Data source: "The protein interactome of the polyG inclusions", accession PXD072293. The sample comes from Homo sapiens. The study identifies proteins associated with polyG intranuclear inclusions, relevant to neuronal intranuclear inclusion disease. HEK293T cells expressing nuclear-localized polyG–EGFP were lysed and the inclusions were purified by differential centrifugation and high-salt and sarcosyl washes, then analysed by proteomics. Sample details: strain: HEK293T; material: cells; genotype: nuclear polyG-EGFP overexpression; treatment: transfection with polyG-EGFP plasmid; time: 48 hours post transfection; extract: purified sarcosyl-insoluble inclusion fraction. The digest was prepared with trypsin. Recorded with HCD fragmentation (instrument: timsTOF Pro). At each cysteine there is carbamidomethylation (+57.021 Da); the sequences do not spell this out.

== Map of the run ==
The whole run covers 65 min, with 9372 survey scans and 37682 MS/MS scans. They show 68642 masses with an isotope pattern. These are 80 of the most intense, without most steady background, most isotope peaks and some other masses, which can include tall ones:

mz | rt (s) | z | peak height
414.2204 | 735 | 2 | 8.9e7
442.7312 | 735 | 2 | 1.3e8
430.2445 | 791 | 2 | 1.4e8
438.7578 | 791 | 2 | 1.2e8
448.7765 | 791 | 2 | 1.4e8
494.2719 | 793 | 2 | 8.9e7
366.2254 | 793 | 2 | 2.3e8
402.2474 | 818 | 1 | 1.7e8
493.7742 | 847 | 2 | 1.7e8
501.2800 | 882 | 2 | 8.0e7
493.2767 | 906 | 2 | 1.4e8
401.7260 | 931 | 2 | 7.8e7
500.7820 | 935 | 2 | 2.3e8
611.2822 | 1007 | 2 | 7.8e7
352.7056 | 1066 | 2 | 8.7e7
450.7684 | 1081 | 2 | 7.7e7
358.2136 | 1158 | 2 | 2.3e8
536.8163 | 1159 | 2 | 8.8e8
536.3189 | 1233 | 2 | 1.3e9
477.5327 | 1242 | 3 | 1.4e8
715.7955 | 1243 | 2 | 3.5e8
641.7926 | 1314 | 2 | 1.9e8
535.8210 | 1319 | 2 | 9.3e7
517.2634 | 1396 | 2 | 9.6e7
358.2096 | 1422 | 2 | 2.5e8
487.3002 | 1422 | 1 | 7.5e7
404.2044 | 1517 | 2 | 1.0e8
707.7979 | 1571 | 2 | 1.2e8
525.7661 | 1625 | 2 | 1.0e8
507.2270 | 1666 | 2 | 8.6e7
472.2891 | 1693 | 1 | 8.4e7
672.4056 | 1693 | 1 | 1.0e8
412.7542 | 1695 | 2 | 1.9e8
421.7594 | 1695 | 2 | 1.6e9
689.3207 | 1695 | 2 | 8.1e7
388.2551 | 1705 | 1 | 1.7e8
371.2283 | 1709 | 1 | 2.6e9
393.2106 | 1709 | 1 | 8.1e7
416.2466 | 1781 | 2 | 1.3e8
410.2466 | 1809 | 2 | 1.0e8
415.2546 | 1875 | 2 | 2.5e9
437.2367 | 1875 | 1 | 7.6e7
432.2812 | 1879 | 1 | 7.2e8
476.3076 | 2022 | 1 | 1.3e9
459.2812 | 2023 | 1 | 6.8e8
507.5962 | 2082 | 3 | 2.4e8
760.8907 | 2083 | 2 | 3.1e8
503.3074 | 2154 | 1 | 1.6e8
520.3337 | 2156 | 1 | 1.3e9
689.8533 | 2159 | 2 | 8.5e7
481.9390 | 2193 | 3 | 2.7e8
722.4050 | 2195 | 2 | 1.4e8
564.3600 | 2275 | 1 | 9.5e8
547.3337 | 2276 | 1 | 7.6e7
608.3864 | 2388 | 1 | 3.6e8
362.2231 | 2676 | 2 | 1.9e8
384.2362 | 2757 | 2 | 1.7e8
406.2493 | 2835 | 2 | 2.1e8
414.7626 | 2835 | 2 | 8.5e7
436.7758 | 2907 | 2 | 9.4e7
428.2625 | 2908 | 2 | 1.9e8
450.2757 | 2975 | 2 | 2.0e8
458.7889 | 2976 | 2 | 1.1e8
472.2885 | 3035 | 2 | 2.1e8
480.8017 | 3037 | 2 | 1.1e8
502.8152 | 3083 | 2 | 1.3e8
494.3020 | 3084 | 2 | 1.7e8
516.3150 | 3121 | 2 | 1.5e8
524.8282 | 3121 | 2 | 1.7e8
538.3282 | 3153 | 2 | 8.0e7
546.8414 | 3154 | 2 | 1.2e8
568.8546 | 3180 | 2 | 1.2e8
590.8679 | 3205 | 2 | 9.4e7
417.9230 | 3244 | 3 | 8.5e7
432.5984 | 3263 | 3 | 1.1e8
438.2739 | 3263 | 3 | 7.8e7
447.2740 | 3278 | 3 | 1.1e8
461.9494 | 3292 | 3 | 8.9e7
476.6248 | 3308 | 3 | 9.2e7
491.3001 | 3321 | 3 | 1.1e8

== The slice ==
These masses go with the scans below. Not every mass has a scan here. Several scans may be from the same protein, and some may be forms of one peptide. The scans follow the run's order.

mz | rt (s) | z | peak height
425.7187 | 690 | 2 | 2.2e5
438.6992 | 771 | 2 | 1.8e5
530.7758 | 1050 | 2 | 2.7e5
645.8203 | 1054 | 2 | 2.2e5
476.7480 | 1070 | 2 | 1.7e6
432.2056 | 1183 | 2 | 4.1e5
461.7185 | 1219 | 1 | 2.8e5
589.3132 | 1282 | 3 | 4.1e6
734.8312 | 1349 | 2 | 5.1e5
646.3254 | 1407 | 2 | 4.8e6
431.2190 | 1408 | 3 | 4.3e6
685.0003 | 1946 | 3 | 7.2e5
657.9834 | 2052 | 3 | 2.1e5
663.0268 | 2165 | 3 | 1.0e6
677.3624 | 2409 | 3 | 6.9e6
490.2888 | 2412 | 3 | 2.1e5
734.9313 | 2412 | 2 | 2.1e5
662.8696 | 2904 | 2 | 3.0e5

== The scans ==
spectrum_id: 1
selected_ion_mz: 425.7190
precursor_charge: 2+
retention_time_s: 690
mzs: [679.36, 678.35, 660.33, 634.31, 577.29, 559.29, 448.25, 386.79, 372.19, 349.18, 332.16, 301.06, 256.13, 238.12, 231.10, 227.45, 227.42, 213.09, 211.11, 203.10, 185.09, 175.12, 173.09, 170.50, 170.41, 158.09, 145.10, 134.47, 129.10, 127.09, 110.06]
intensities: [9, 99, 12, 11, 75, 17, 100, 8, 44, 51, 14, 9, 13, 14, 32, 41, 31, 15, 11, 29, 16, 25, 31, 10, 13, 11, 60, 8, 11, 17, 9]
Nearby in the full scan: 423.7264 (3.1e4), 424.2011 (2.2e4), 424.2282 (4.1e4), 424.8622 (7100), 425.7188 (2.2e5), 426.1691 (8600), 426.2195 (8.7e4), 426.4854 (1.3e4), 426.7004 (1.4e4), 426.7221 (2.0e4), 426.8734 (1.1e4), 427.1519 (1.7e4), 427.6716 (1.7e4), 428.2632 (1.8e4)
Putative IDs:
1. ATTEVSSR 99%
Peak annotations: [(145.10, "a2"), (158.09, "y1-NH3"), (173.09, "b2"), (175.12, "y1"), (185.09, "internal TT-H2O"), (203.10, "internal TT"), (213.09, "internal TE-H2O"), (231.10, "internal TE"), (256.13, "b3-H2O"), (332.16, "y3-NH3"), (349.18, "y3"), (448.25, "y4"), (559.29, "y5-H2O"), (577.29, "y5"), (660.33, "y6-H2O"), (678.35, "y6")]

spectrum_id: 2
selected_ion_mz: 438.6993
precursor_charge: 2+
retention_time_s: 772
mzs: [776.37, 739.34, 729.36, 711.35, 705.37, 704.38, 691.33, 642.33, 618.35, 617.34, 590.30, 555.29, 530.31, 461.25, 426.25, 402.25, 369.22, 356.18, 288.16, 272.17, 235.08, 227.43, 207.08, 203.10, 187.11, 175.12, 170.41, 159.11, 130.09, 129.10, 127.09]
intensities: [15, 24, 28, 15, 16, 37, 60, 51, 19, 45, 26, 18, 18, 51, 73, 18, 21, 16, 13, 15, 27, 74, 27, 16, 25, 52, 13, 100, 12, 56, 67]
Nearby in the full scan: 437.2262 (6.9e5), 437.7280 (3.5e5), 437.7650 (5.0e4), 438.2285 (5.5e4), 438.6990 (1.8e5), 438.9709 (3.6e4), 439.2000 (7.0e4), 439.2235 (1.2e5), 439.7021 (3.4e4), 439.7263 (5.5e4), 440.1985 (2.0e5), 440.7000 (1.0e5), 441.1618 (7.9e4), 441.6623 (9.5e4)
Putative IDs:
1. M(+15.99)SSEGPPR 99%
Peak annotations: [(175.12, "y1"), (207.08, "a2"), (235.08, "b2"), (272.17, "y2"), (356.18, "y7-H2O^2+"), (369.22, "y3"), (426.25, "y4"), (555.29, "y5"), (642.33, "y6"), (711.35, "y7-H2O"), (729.36, "y7")]

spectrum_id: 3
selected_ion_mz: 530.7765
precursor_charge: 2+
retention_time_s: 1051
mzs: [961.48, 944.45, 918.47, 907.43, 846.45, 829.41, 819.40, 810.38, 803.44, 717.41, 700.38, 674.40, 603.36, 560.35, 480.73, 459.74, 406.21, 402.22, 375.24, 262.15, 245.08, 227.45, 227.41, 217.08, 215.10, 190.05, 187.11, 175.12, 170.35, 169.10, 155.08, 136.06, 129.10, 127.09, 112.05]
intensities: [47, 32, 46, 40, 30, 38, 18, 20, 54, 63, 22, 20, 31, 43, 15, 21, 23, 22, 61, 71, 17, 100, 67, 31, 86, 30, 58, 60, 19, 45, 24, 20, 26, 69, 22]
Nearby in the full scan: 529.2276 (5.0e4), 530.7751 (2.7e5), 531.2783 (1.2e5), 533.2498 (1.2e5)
Putative IDs:
1. VDENGK(+43.01)ISR 85%
Peak annotations: [(175.12, "y1"), (187.11, "a2"), (215.10, "b2"), (217.08, "internal DE-CO"), (245.08, "internal DE"), (262.15, "y2"), (375.24, "y3"), (603.36, "y5"), (700.38, "y6-NH3"), (717.41, "y6"), (829.41, "y7-NH3"), (846.45, "y7"), (944.45, "y8-NH3"), (961.48, "y8")]

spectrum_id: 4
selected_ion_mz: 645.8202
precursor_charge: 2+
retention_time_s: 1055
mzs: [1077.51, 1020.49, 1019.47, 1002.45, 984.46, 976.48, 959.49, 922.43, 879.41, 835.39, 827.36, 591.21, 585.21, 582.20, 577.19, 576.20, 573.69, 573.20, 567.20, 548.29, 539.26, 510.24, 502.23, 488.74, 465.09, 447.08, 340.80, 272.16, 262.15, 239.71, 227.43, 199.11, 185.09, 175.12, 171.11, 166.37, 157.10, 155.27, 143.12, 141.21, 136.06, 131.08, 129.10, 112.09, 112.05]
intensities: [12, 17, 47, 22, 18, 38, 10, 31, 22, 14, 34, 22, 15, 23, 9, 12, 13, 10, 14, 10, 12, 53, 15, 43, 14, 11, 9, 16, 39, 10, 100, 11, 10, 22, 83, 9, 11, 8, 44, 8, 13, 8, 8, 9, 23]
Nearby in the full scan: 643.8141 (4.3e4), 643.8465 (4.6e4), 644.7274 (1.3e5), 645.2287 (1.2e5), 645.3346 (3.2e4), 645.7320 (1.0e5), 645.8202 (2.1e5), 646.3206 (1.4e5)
Putative IDs:
1. AVTPSSEAK(+43.01)DSR 85%
Peak annotations: [(112.09, "imm R-NH3"), (143.12, "a2"), (171.11, "b2"), (175.12, "y1"), (262.15, "y2"), (272.16, "b3"), (510.24, "y9^2+"), (835.39, "y7"), (922.43, "y8"), (1002.45, "y9-NH3"), (1019.47, "y9")]

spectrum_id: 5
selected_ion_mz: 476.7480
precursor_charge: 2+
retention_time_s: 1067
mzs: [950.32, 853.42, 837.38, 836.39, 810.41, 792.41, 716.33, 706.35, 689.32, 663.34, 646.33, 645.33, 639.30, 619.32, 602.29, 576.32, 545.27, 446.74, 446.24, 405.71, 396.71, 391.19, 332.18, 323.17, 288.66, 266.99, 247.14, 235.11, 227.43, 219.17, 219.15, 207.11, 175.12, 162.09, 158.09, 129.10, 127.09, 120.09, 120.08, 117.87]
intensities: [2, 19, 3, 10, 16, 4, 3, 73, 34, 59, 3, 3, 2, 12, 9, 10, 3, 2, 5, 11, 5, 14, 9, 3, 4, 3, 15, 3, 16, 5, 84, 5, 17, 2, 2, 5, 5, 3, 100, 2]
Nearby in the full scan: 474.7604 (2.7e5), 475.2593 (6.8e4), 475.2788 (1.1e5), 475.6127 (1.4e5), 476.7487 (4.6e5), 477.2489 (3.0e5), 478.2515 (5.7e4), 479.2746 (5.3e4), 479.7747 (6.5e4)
Putative IDs: no confident match

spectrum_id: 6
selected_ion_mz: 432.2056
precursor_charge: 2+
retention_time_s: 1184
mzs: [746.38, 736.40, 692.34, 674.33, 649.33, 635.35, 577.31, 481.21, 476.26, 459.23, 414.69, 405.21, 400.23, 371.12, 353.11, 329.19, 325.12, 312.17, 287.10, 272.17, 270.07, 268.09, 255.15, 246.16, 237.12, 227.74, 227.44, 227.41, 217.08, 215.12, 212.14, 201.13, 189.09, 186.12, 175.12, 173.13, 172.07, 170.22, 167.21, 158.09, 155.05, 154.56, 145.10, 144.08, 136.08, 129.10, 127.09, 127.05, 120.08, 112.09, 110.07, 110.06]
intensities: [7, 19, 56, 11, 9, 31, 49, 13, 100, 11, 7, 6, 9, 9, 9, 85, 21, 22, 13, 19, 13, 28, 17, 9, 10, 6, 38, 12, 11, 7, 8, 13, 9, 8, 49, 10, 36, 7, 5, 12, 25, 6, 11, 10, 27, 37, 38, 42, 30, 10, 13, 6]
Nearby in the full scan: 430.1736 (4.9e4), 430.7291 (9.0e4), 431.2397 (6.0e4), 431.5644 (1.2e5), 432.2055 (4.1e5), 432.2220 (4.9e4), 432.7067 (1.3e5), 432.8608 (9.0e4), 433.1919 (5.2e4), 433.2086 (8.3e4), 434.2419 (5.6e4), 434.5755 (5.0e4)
Putative IDs:
1. GNDTFGPR 99%
Peak annotations: [(112.09, "imm R-NH3"), (120.08, "imm F"), (144.08, "a2"), (155.05, "b2-NH3"), (158.09, "y1-NH3"), (172.07, "b2"), (175.12, "y1"), (189.09, "internal DT-CO"), (217.08, "internal DT"), (255.15, "y2-NH3"), (270.07, "b3-NH3"), (272.17, "y2"), (287.10, "b3"), (312.17, "y3-NH3"), (329.19, "y3"), (371.12, "b4-NH3"), (459.23, "y4-NH3"), (476.26, "y4"), (577.31, "y5"), (674.33, "y6-H2O"), (692.34, "y6")]

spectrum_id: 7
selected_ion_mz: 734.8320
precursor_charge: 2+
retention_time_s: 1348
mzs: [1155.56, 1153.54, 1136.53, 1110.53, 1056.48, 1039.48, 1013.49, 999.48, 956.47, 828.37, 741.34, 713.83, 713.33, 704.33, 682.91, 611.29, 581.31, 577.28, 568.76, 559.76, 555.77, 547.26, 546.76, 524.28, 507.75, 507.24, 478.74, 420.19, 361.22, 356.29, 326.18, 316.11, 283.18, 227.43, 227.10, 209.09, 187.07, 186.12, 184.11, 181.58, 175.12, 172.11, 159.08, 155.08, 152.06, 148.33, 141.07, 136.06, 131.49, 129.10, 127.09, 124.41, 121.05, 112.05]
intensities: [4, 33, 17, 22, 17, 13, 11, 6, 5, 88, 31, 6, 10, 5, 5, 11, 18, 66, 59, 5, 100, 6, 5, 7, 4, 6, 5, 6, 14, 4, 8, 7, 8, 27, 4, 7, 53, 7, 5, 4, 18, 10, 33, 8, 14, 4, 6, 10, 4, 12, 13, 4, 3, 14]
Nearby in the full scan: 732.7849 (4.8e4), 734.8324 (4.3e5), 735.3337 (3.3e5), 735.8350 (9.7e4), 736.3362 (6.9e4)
Putative IDs: unassigned

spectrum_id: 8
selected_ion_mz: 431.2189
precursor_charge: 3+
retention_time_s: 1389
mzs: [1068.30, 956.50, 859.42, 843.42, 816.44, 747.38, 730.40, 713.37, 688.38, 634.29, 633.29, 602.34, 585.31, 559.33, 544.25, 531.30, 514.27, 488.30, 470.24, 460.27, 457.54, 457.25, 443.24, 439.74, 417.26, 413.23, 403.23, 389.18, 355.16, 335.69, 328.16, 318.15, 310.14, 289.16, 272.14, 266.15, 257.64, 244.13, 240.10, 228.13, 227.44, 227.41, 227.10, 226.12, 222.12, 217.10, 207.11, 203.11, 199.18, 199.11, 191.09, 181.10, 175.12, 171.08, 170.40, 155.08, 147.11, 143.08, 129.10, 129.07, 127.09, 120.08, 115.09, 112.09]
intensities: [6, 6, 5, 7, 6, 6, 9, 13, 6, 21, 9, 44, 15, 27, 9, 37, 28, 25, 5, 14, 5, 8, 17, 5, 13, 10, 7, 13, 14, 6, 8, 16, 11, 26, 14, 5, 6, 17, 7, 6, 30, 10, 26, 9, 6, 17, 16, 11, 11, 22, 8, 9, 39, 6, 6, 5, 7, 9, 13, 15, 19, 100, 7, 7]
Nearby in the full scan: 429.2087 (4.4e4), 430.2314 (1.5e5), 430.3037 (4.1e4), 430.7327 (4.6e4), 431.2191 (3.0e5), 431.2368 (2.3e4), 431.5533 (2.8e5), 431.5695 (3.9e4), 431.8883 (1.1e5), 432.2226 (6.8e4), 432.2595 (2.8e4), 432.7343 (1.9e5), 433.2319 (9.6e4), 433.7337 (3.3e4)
Putative IDs:
1. FSTPEQAAK(+43.01)NR 90%
Peak annotations: [(112.09, "imm R-NH3"), (115.09, "internal AA-CO"), (120.08, "imm F"), (143.08, "internal AA"), (175.12, "y1"), (181.10, "internal TP-H2O"), (199.11, "internal TP"), (207.11, "a2"), (217.10, "b2-H2O"), (222.12, "y3-NH3^2+"), (227.10, "internal PE"), (257.64, "y4-NH3^2+"), (266.15, "y4^2+"), (272.14, "y2-NH3"), (289.16, "y2"), (318.15, "b3-H2O"), (355.16, "internal PEQ"), (443.24, "y3-NH3"), (460.27, "y3"), (470.24, "y8-NH3^2+"), (514.27, "y4-NH3"), (531.30, "y4"), (544.25, "b5-H2O"), (585.31, "y5-NH3"), (602.34, "y5"), (713.37, "y6-NH3"), (730.40, "y6"), (956.50, "y8")]

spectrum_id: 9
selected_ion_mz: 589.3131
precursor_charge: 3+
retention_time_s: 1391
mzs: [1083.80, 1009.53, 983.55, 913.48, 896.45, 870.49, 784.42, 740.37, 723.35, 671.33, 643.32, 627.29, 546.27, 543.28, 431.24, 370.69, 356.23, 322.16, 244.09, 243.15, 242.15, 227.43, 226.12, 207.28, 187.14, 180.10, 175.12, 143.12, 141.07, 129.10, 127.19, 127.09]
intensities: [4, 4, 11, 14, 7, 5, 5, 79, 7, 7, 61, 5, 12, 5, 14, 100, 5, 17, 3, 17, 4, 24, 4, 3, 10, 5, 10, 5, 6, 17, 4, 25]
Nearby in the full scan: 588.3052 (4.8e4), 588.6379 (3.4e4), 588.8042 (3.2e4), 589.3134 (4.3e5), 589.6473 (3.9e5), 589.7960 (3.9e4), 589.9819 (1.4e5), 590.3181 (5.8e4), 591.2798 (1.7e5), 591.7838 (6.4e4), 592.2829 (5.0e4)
Putative IDs:
1. AK(+43.01)IQDKEGIPPDQQR 85%
Peak annotations: [(175.12, "y1"), (226.12, "b2-NH3"), (242.15, "internal IQ"), (243.15, "b2"), (244.09, "internal QD"), (322.16, "y5^2+"), (356.23, "b3"), (370.69, "y6^2+"), (431.24, "y3"), (546.27, "y4"), (643.32, "y5"), (723.35, "y6-NH3"), (740.37, "y6"), (896.45, "b8-NH3"), (913.48, "b8"), (1009.53, "b9-NH3")]

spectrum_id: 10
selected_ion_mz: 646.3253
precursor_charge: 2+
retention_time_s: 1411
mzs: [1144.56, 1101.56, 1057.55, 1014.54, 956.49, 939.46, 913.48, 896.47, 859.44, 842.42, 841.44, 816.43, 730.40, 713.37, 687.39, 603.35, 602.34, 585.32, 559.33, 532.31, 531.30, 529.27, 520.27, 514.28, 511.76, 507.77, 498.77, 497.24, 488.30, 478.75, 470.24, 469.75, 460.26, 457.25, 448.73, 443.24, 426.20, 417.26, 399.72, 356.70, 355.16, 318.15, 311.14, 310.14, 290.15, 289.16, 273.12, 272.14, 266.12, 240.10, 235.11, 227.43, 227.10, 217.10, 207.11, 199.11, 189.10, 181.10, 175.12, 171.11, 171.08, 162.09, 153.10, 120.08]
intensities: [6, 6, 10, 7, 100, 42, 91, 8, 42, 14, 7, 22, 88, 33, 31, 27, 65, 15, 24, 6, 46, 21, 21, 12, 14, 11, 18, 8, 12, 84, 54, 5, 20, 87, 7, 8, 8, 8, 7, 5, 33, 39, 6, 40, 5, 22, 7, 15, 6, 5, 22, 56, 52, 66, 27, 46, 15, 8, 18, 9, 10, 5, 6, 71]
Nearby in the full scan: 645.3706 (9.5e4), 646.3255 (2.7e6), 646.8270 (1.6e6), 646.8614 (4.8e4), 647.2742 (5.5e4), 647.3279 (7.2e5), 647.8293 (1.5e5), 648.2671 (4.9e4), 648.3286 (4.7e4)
The same neutral mass as scan 8, at another charge and at about the same time. Recurring here: scan 8's y1, y2, y3, y4, y5, y6 and y8.
Putative IDs:
1. FSTPEQAAK(+43.01)NR 90%
Peak annotations: [(120.08, "imm F"), (171.11, "internal TP-CO"), (175.12, "y1"), (181.10, "internal TP-H2O"), (199.11, "internal TP"), (207.11, "a2"), (217.10, "b2-H2O"), (227.10, "internal PE"), (235.11, "b2"), (272.14, "y2-NH3"), (289.16, "y2"), (318.15, "b3-H2O"), (355.16, "internal PEQ"), (426.20, "internal PEQA"), (443.24, "y3-NH3"), (460.26, "y3"), (469.75, "y8-H2O^2+"), (470.24, "y8-NH3^2+"), (478.75, "y8^2+"), (514.28, "y4-NH3"), (520.27, "y9-H2O^2+"), (529.27, "y9^2+"), (531.30, "y4"), (585.32, "y5-NH3"), (602.34, "y5"), (713.37, "y6-NH3"), (730.40, "y6"), (842.42, "y7-NH3"), (859.44, "y7"), (939.46, "y8-NH3"), (956.49, "y8"), (1057.55, "y9")]

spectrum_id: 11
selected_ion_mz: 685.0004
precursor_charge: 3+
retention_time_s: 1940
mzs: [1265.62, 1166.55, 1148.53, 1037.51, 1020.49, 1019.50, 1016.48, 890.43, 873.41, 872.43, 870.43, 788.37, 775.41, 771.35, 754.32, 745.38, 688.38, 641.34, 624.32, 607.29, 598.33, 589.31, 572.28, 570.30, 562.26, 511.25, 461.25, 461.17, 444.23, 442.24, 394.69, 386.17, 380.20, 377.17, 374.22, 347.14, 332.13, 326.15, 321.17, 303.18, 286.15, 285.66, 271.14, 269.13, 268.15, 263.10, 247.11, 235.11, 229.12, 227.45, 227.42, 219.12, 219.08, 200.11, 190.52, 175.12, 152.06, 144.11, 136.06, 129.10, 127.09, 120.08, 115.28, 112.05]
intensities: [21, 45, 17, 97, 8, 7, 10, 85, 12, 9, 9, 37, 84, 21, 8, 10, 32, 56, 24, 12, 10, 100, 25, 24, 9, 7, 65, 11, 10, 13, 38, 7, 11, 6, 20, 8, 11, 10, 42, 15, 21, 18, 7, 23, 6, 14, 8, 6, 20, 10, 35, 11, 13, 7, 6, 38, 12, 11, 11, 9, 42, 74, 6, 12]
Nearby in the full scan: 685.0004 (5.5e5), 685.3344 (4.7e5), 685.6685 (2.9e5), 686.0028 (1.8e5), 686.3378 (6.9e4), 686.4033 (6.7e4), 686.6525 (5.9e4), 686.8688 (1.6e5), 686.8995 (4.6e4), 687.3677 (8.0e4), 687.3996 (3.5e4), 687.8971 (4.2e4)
Putative IDs:
1. (+43.01)-KNGVQAM(+15.99)VEFDSVQSAQR 75%
2. K(+43.01)NGVQAM(+15.99)VEFDSVQSAQR 10%
The fragments leave the site open.
Peak annotations under the best match: [(120.08, "imm F"), (144.11, "a1"), (175.12, "y1"), (219.08, "internal AM(+15.99)"), (229.12, "internal VE"), (235.11, "internal FD-CO"), (263.10, "internal FD"), (268.15, "b2-H2O"), (269.13, "b2-NH3"), (271.14, "internal NGV"), (285.66, "b5^2+"), (286.15, "b2"), (303.18, "y2"), (321.17, "b6^2+"), (326.15, "b3-NH3"), (347.14, "internal QAM(+15.99)"), (374.22, "y3"), (386.17, "b7-NH3^2+"), (394.69, "b7^2+"), (442.24, "b4"), (444.23, "b8^2+"), (461.25, "y4"), (570.30, "b5"), (572.28, "y5-NH3"), (589.31, "y5"), (624.32, "b6-NH3"), (641.34, "b6"), (688.38, "y6"), (771.35, "b7-NH3"), (775.41, "y7"), (788.37, "b7"), (870.43, "b8-NH3"), (872.43, "y8-H2O"), (873.41, "y8-NH3"), (890.43, "y8"), (1016.48, "b9"), (1019.50, "y9-H2O"), (1020.49, "y9-NH3"), (1037.51, "y9"), (1148.53, "y10-H2O"), (1166.55, "y10"), (1265.62, "y11")]

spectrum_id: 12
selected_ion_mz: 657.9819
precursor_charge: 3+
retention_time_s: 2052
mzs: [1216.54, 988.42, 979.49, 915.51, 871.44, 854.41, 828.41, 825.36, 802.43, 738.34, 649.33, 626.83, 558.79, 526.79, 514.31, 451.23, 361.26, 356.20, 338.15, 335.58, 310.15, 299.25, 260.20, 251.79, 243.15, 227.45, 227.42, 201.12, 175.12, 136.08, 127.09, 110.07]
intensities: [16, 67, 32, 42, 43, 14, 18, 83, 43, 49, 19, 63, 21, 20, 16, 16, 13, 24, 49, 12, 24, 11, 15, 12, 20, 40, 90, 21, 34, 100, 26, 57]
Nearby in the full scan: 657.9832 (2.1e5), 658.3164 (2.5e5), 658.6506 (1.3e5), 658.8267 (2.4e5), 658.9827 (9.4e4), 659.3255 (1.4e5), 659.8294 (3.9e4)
Putative IDs:
1. AK(+43.01)ASLNGADIYSGCCTLK 40%
Peak annotations: [(136.08, "imm Y"), (243.15, "b2"), (260.20, "y2"), (356.20, "internal LNGA"), (361.26, "y3"), (514.31, "b5"), (738.34, "y6"), (825.36, "y7"), (854.41, "b9-NH3"), (871.44, "b9"), (988.42, "y8"), (1216.54, "y10")]

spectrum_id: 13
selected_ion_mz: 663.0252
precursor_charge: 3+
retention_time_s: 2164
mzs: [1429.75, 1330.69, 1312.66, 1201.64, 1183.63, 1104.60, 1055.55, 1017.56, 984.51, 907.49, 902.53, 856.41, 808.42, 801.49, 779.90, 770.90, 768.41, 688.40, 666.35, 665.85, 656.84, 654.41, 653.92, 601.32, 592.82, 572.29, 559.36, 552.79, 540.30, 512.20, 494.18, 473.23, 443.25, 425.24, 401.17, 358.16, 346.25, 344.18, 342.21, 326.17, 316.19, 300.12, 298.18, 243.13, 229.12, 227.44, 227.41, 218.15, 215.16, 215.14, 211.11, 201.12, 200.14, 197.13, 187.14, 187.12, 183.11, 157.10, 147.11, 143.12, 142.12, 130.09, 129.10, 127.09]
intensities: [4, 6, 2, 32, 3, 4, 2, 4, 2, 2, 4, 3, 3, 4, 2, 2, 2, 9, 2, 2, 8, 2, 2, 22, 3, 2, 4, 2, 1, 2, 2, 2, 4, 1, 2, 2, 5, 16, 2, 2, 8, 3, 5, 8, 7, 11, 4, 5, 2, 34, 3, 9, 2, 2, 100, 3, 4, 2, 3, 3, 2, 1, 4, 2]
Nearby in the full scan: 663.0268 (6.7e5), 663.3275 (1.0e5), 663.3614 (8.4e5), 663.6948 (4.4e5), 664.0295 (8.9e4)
Putative IDs:
1. TITLEVEPSDTIENVKAK 99%
Peak annotations: [(129.10, "y1-H2O"), (130.09, "y1-NH3"), (147.11, "y1"), (187.14, "a2"), (197.13, "b2-H2O"), (200.14, "y2-H2O"), (201.12, "y2-NH3"), (211.11, "internal EV-H2O"), (215.14, "b2"), (218.15, "y2"), (229.12, "internal EV"), (243.13, "internal LE"), (298.18, "b3-H2O"), (300.12, "internal PSD"), (316.19, "b3"), (326.17, "internal VEP"), (342.21, "internal LEV"), (344.18, "internal TLE"), (346.25, "y3"), (358.16, "internal EVE"), (401.17, "internal PSDT"), (443.25, "y8-NH3^2+"), (540.30, "b5-H2O"), (552.79, "y10^2+"), (559.36, "y5"), (592.82, "y11-NH3^2+"), (601.32, "y11^2+"), (656.84, "y12-H2O^2+"), (665.85, "y12^2+"), (666.35, "y12^2+ M+1"), (688.40, "y6"), (770.90, "y14-H2O^2+"), (779.90, "y14^2+"), (801.49, "y7"), (902.53, "y8"), (1017.56, "y9"), (1104.60, "y10"), (1183.63, "y11-H2O"), (1201.64, "y11"), (1312.66, "y12-H2O"), (1330.69, "y12"), (1429.75, "y13")]

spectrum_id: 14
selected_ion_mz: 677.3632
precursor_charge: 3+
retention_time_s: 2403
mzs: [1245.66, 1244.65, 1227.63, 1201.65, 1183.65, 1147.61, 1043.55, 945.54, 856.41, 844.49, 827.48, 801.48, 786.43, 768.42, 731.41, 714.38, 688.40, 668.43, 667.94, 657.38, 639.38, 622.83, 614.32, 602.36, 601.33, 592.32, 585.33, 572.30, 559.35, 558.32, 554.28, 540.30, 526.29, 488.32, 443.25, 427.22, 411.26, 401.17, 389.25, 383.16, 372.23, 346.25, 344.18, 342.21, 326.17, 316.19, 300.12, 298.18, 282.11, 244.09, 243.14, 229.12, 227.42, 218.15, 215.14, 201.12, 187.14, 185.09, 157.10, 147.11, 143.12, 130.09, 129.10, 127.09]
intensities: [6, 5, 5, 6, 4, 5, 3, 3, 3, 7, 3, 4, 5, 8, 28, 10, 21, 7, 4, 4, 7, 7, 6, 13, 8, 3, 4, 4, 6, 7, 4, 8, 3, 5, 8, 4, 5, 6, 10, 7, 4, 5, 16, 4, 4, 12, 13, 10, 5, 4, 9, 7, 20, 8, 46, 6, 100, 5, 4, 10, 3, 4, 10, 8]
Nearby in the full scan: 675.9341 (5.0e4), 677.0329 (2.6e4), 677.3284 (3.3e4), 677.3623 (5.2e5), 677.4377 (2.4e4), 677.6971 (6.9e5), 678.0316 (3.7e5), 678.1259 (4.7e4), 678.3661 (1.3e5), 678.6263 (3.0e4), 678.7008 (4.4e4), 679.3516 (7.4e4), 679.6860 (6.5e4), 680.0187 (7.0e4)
Relative to scan 13, this peptide measures about 43.01 Da heavier. The peaks in common include scan 13's b2, b3, y1 and y2. Shifted by that mass: scan 13's y3 to 389.25, y5 to 602.36, y6 to 731.41, y7 to 844.49, y8 to 945.54.
Putative IDs:
1. TITLEVEPSDTIENVK(+43.01)AK 90%
Peak annotations: [(129.10, "y1-H2O"), (130.09, "y1-NH3"), (147.11, "y1"), (157.10, "internal PS-CO"), (185.09, "internal PS"), (187.14, "a2"), (201.12, "y2-NH3"), (215.14, "b2"), (218.15, "y2"), (229.12, "internal EV"), (243.14, "internal LE"), (244.09, "internal EN"), (282.11, "internal PSD-H2O"), (298.18, "b3-H2O"), (300.12, "internal PSD"), (316.19, "b3"), (326.17, "internal VEP"), (342.21, "internal LEV"), (344.18, "internal TLE"), (372.23, "y3-NH3"), (389.25, "y3"), (401.17, "internal PSDT"), (411.26, "b4-H2O"), (443.25, "internal TLEV"), (488.32, "y4"), (540.30, "b5-H2O"), (558.32, "b5"), (585.33, "y5-NH3"), (602.36, "y5"), (614.32, "y11-NH3^2+"), (622.83, "y11^2+"), (639.38, "b6-H2O"), (657.38, "b6"), (714.38, "y6-NH3"), (731.41, "y6"), (768.42, "b7-H2O"), (786.43, "b7"), (827.48, "y7-NH3"), (844.49, "y7"), (945.54, "y8"), (1043.55, "y9-NH3"), (1147.61, "y10"), (1227.63, "y11-NH3"), (1244.65, "y11"), (1245.66, "y11 M+1")]

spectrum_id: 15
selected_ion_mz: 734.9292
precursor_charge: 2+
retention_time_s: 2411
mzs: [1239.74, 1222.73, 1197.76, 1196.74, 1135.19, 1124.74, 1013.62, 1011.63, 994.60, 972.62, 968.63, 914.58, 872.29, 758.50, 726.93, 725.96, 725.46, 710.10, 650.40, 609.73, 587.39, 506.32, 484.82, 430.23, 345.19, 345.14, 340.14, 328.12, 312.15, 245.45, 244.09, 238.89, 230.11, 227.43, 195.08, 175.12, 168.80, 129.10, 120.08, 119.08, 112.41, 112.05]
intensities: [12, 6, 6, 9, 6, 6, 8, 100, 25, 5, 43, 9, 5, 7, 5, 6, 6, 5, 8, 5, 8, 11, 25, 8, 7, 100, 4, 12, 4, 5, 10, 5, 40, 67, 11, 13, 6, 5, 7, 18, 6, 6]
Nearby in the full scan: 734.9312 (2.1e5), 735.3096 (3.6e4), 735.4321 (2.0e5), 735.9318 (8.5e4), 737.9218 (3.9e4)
Putative IDs:
1. TQDLPGVK(+43.01)LTVVR 90%
Peak annotations: [(175.12, "y1"), (230.11, "b2"), (244.09, "internal QD"), (328.12, "b3-NH3"), (345.14, "b3"), (506.32, "y9^2+"), (587.39, "y5"), (758.50, "y6"), (914.58, "y8"), (994.60, "y9-NH3"), (1011.63, "y9"), (1124.74, "y10"), (1222.73, "y11-NH3"), (1239.74, "y11")]

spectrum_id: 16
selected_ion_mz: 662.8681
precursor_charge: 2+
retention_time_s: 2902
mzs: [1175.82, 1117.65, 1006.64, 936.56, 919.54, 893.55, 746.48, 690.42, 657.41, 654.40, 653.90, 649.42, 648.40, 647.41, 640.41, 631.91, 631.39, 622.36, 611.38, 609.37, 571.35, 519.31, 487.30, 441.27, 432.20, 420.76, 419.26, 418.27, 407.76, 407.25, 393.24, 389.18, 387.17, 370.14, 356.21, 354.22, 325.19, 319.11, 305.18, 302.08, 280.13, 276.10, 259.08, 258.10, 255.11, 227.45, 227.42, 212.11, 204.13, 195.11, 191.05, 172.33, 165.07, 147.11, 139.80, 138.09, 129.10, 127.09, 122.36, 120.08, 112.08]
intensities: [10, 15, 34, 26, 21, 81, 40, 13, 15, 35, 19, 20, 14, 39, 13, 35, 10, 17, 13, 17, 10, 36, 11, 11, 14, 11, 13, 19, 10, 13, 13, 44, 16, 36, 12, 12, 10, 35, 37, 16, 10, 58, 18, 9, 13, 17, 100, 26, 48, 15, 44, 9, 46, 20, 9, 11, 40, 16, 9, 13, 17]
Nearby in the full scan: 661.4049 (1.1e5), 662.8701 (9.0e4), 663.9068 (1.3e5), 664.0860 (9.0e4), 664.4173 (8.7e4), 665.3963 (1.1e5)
Putative IDs:
1. (+43.01)-M(+15.99)QIFVKTLTGK 90%
Peak annotations: [(120.08, "imm F"), (129.10, "y1-H2O"), (147.11, "y1"), (191.05, "b1"), (204.13, "y2"), (255.11, "b2-CH4SO"), (302.08, "b2-NH3"), (305.18, "y3"), (319.11, "b2"), (418.27, "y4"), (432.20, "b3"), (519.31, "y5"), (647.41, "y6"), (746.48, "y7"), (893.55, "y8"), (1006.64, "y9"), (1117.65, "y10-NH3")]

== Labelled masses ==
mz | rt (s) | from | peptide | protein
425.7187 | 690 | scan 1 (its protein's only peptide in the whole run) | ATTEVSSR | MAD2L1BP (rests on one peptide)
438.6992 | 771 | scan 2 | M(+15.99)SSEGPPR | ATXN2
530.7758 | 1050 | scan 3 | VDENGK(+43.01)ISR | RPS27A
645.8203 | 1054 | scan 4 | AVTPSSEAK(+43.01)DSR | ATXN2
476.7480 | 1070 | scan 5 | not assigned | -
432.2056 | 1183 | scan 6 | GNDTFGPR | AKAP8L
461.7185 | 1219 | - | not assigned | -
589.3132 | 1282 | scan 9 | AK(+43.01)IQDKEGIPPDQQR | RPS27A (or a close relative)
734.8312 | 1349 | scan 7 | not assigned | -
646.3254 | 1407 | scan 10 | FSTPEQAAK(+43.01)NR | HNRNPL
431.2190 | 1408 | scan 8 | FSTPEQAAK(+43.01)NR | HNRNPL
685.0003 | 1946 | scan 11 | (+43.01)-KNGVQAM(+15.99)VEFDSVQSAQR (site uncertain) | HNRNPL
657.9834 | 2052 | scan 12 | AK(+43.01)ASLNGADIYSGCCTLK (only a guess) | HNRNPL, if the peptide is right
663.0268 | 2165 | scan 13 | TITLEVEPSDTIENVKAK | RPS27A (or a close relative)
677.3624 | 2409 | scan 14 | TITLEVEPSDTIENVK(+43.01)AK | RPS27A (or a close relative)
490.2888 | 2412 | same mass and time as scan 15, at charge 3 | TQDLPGVK(+43.01)LTVVR | MRPS12
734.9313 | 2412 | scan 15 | TQDLPGVK(+43.01)LTVVR | MRPS12
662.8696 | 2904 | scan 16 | (+43.01)-M(+15.99)QIFVKTLTGK | RPS27A (or a close relative)

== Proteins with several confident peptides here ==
- Scans 2 and 4: 2 peptides of Ataxin-2 (ATXN2, Q99700). These scans cover residues 615-622 and 739-750 of its 1313 residues.
- Scans 3, 9, 13, 14 and 16: 4 peptides of Ubiquitin-ribosomal protein eS31 fusion protein (RPS27A, P62979). These scans cover residues 1-42 and 108-116 of its 156 residues. 3 of the peptides could also come from a close relative.
- Scans 8, 10 and 11: 2 peptides of Heterogeneous nuclear ribonucleoprotein L (HNRNPL, P14866). These scans cover residues 229-246 and 485-495 of its 589 residues. Scan 12 may belong here too.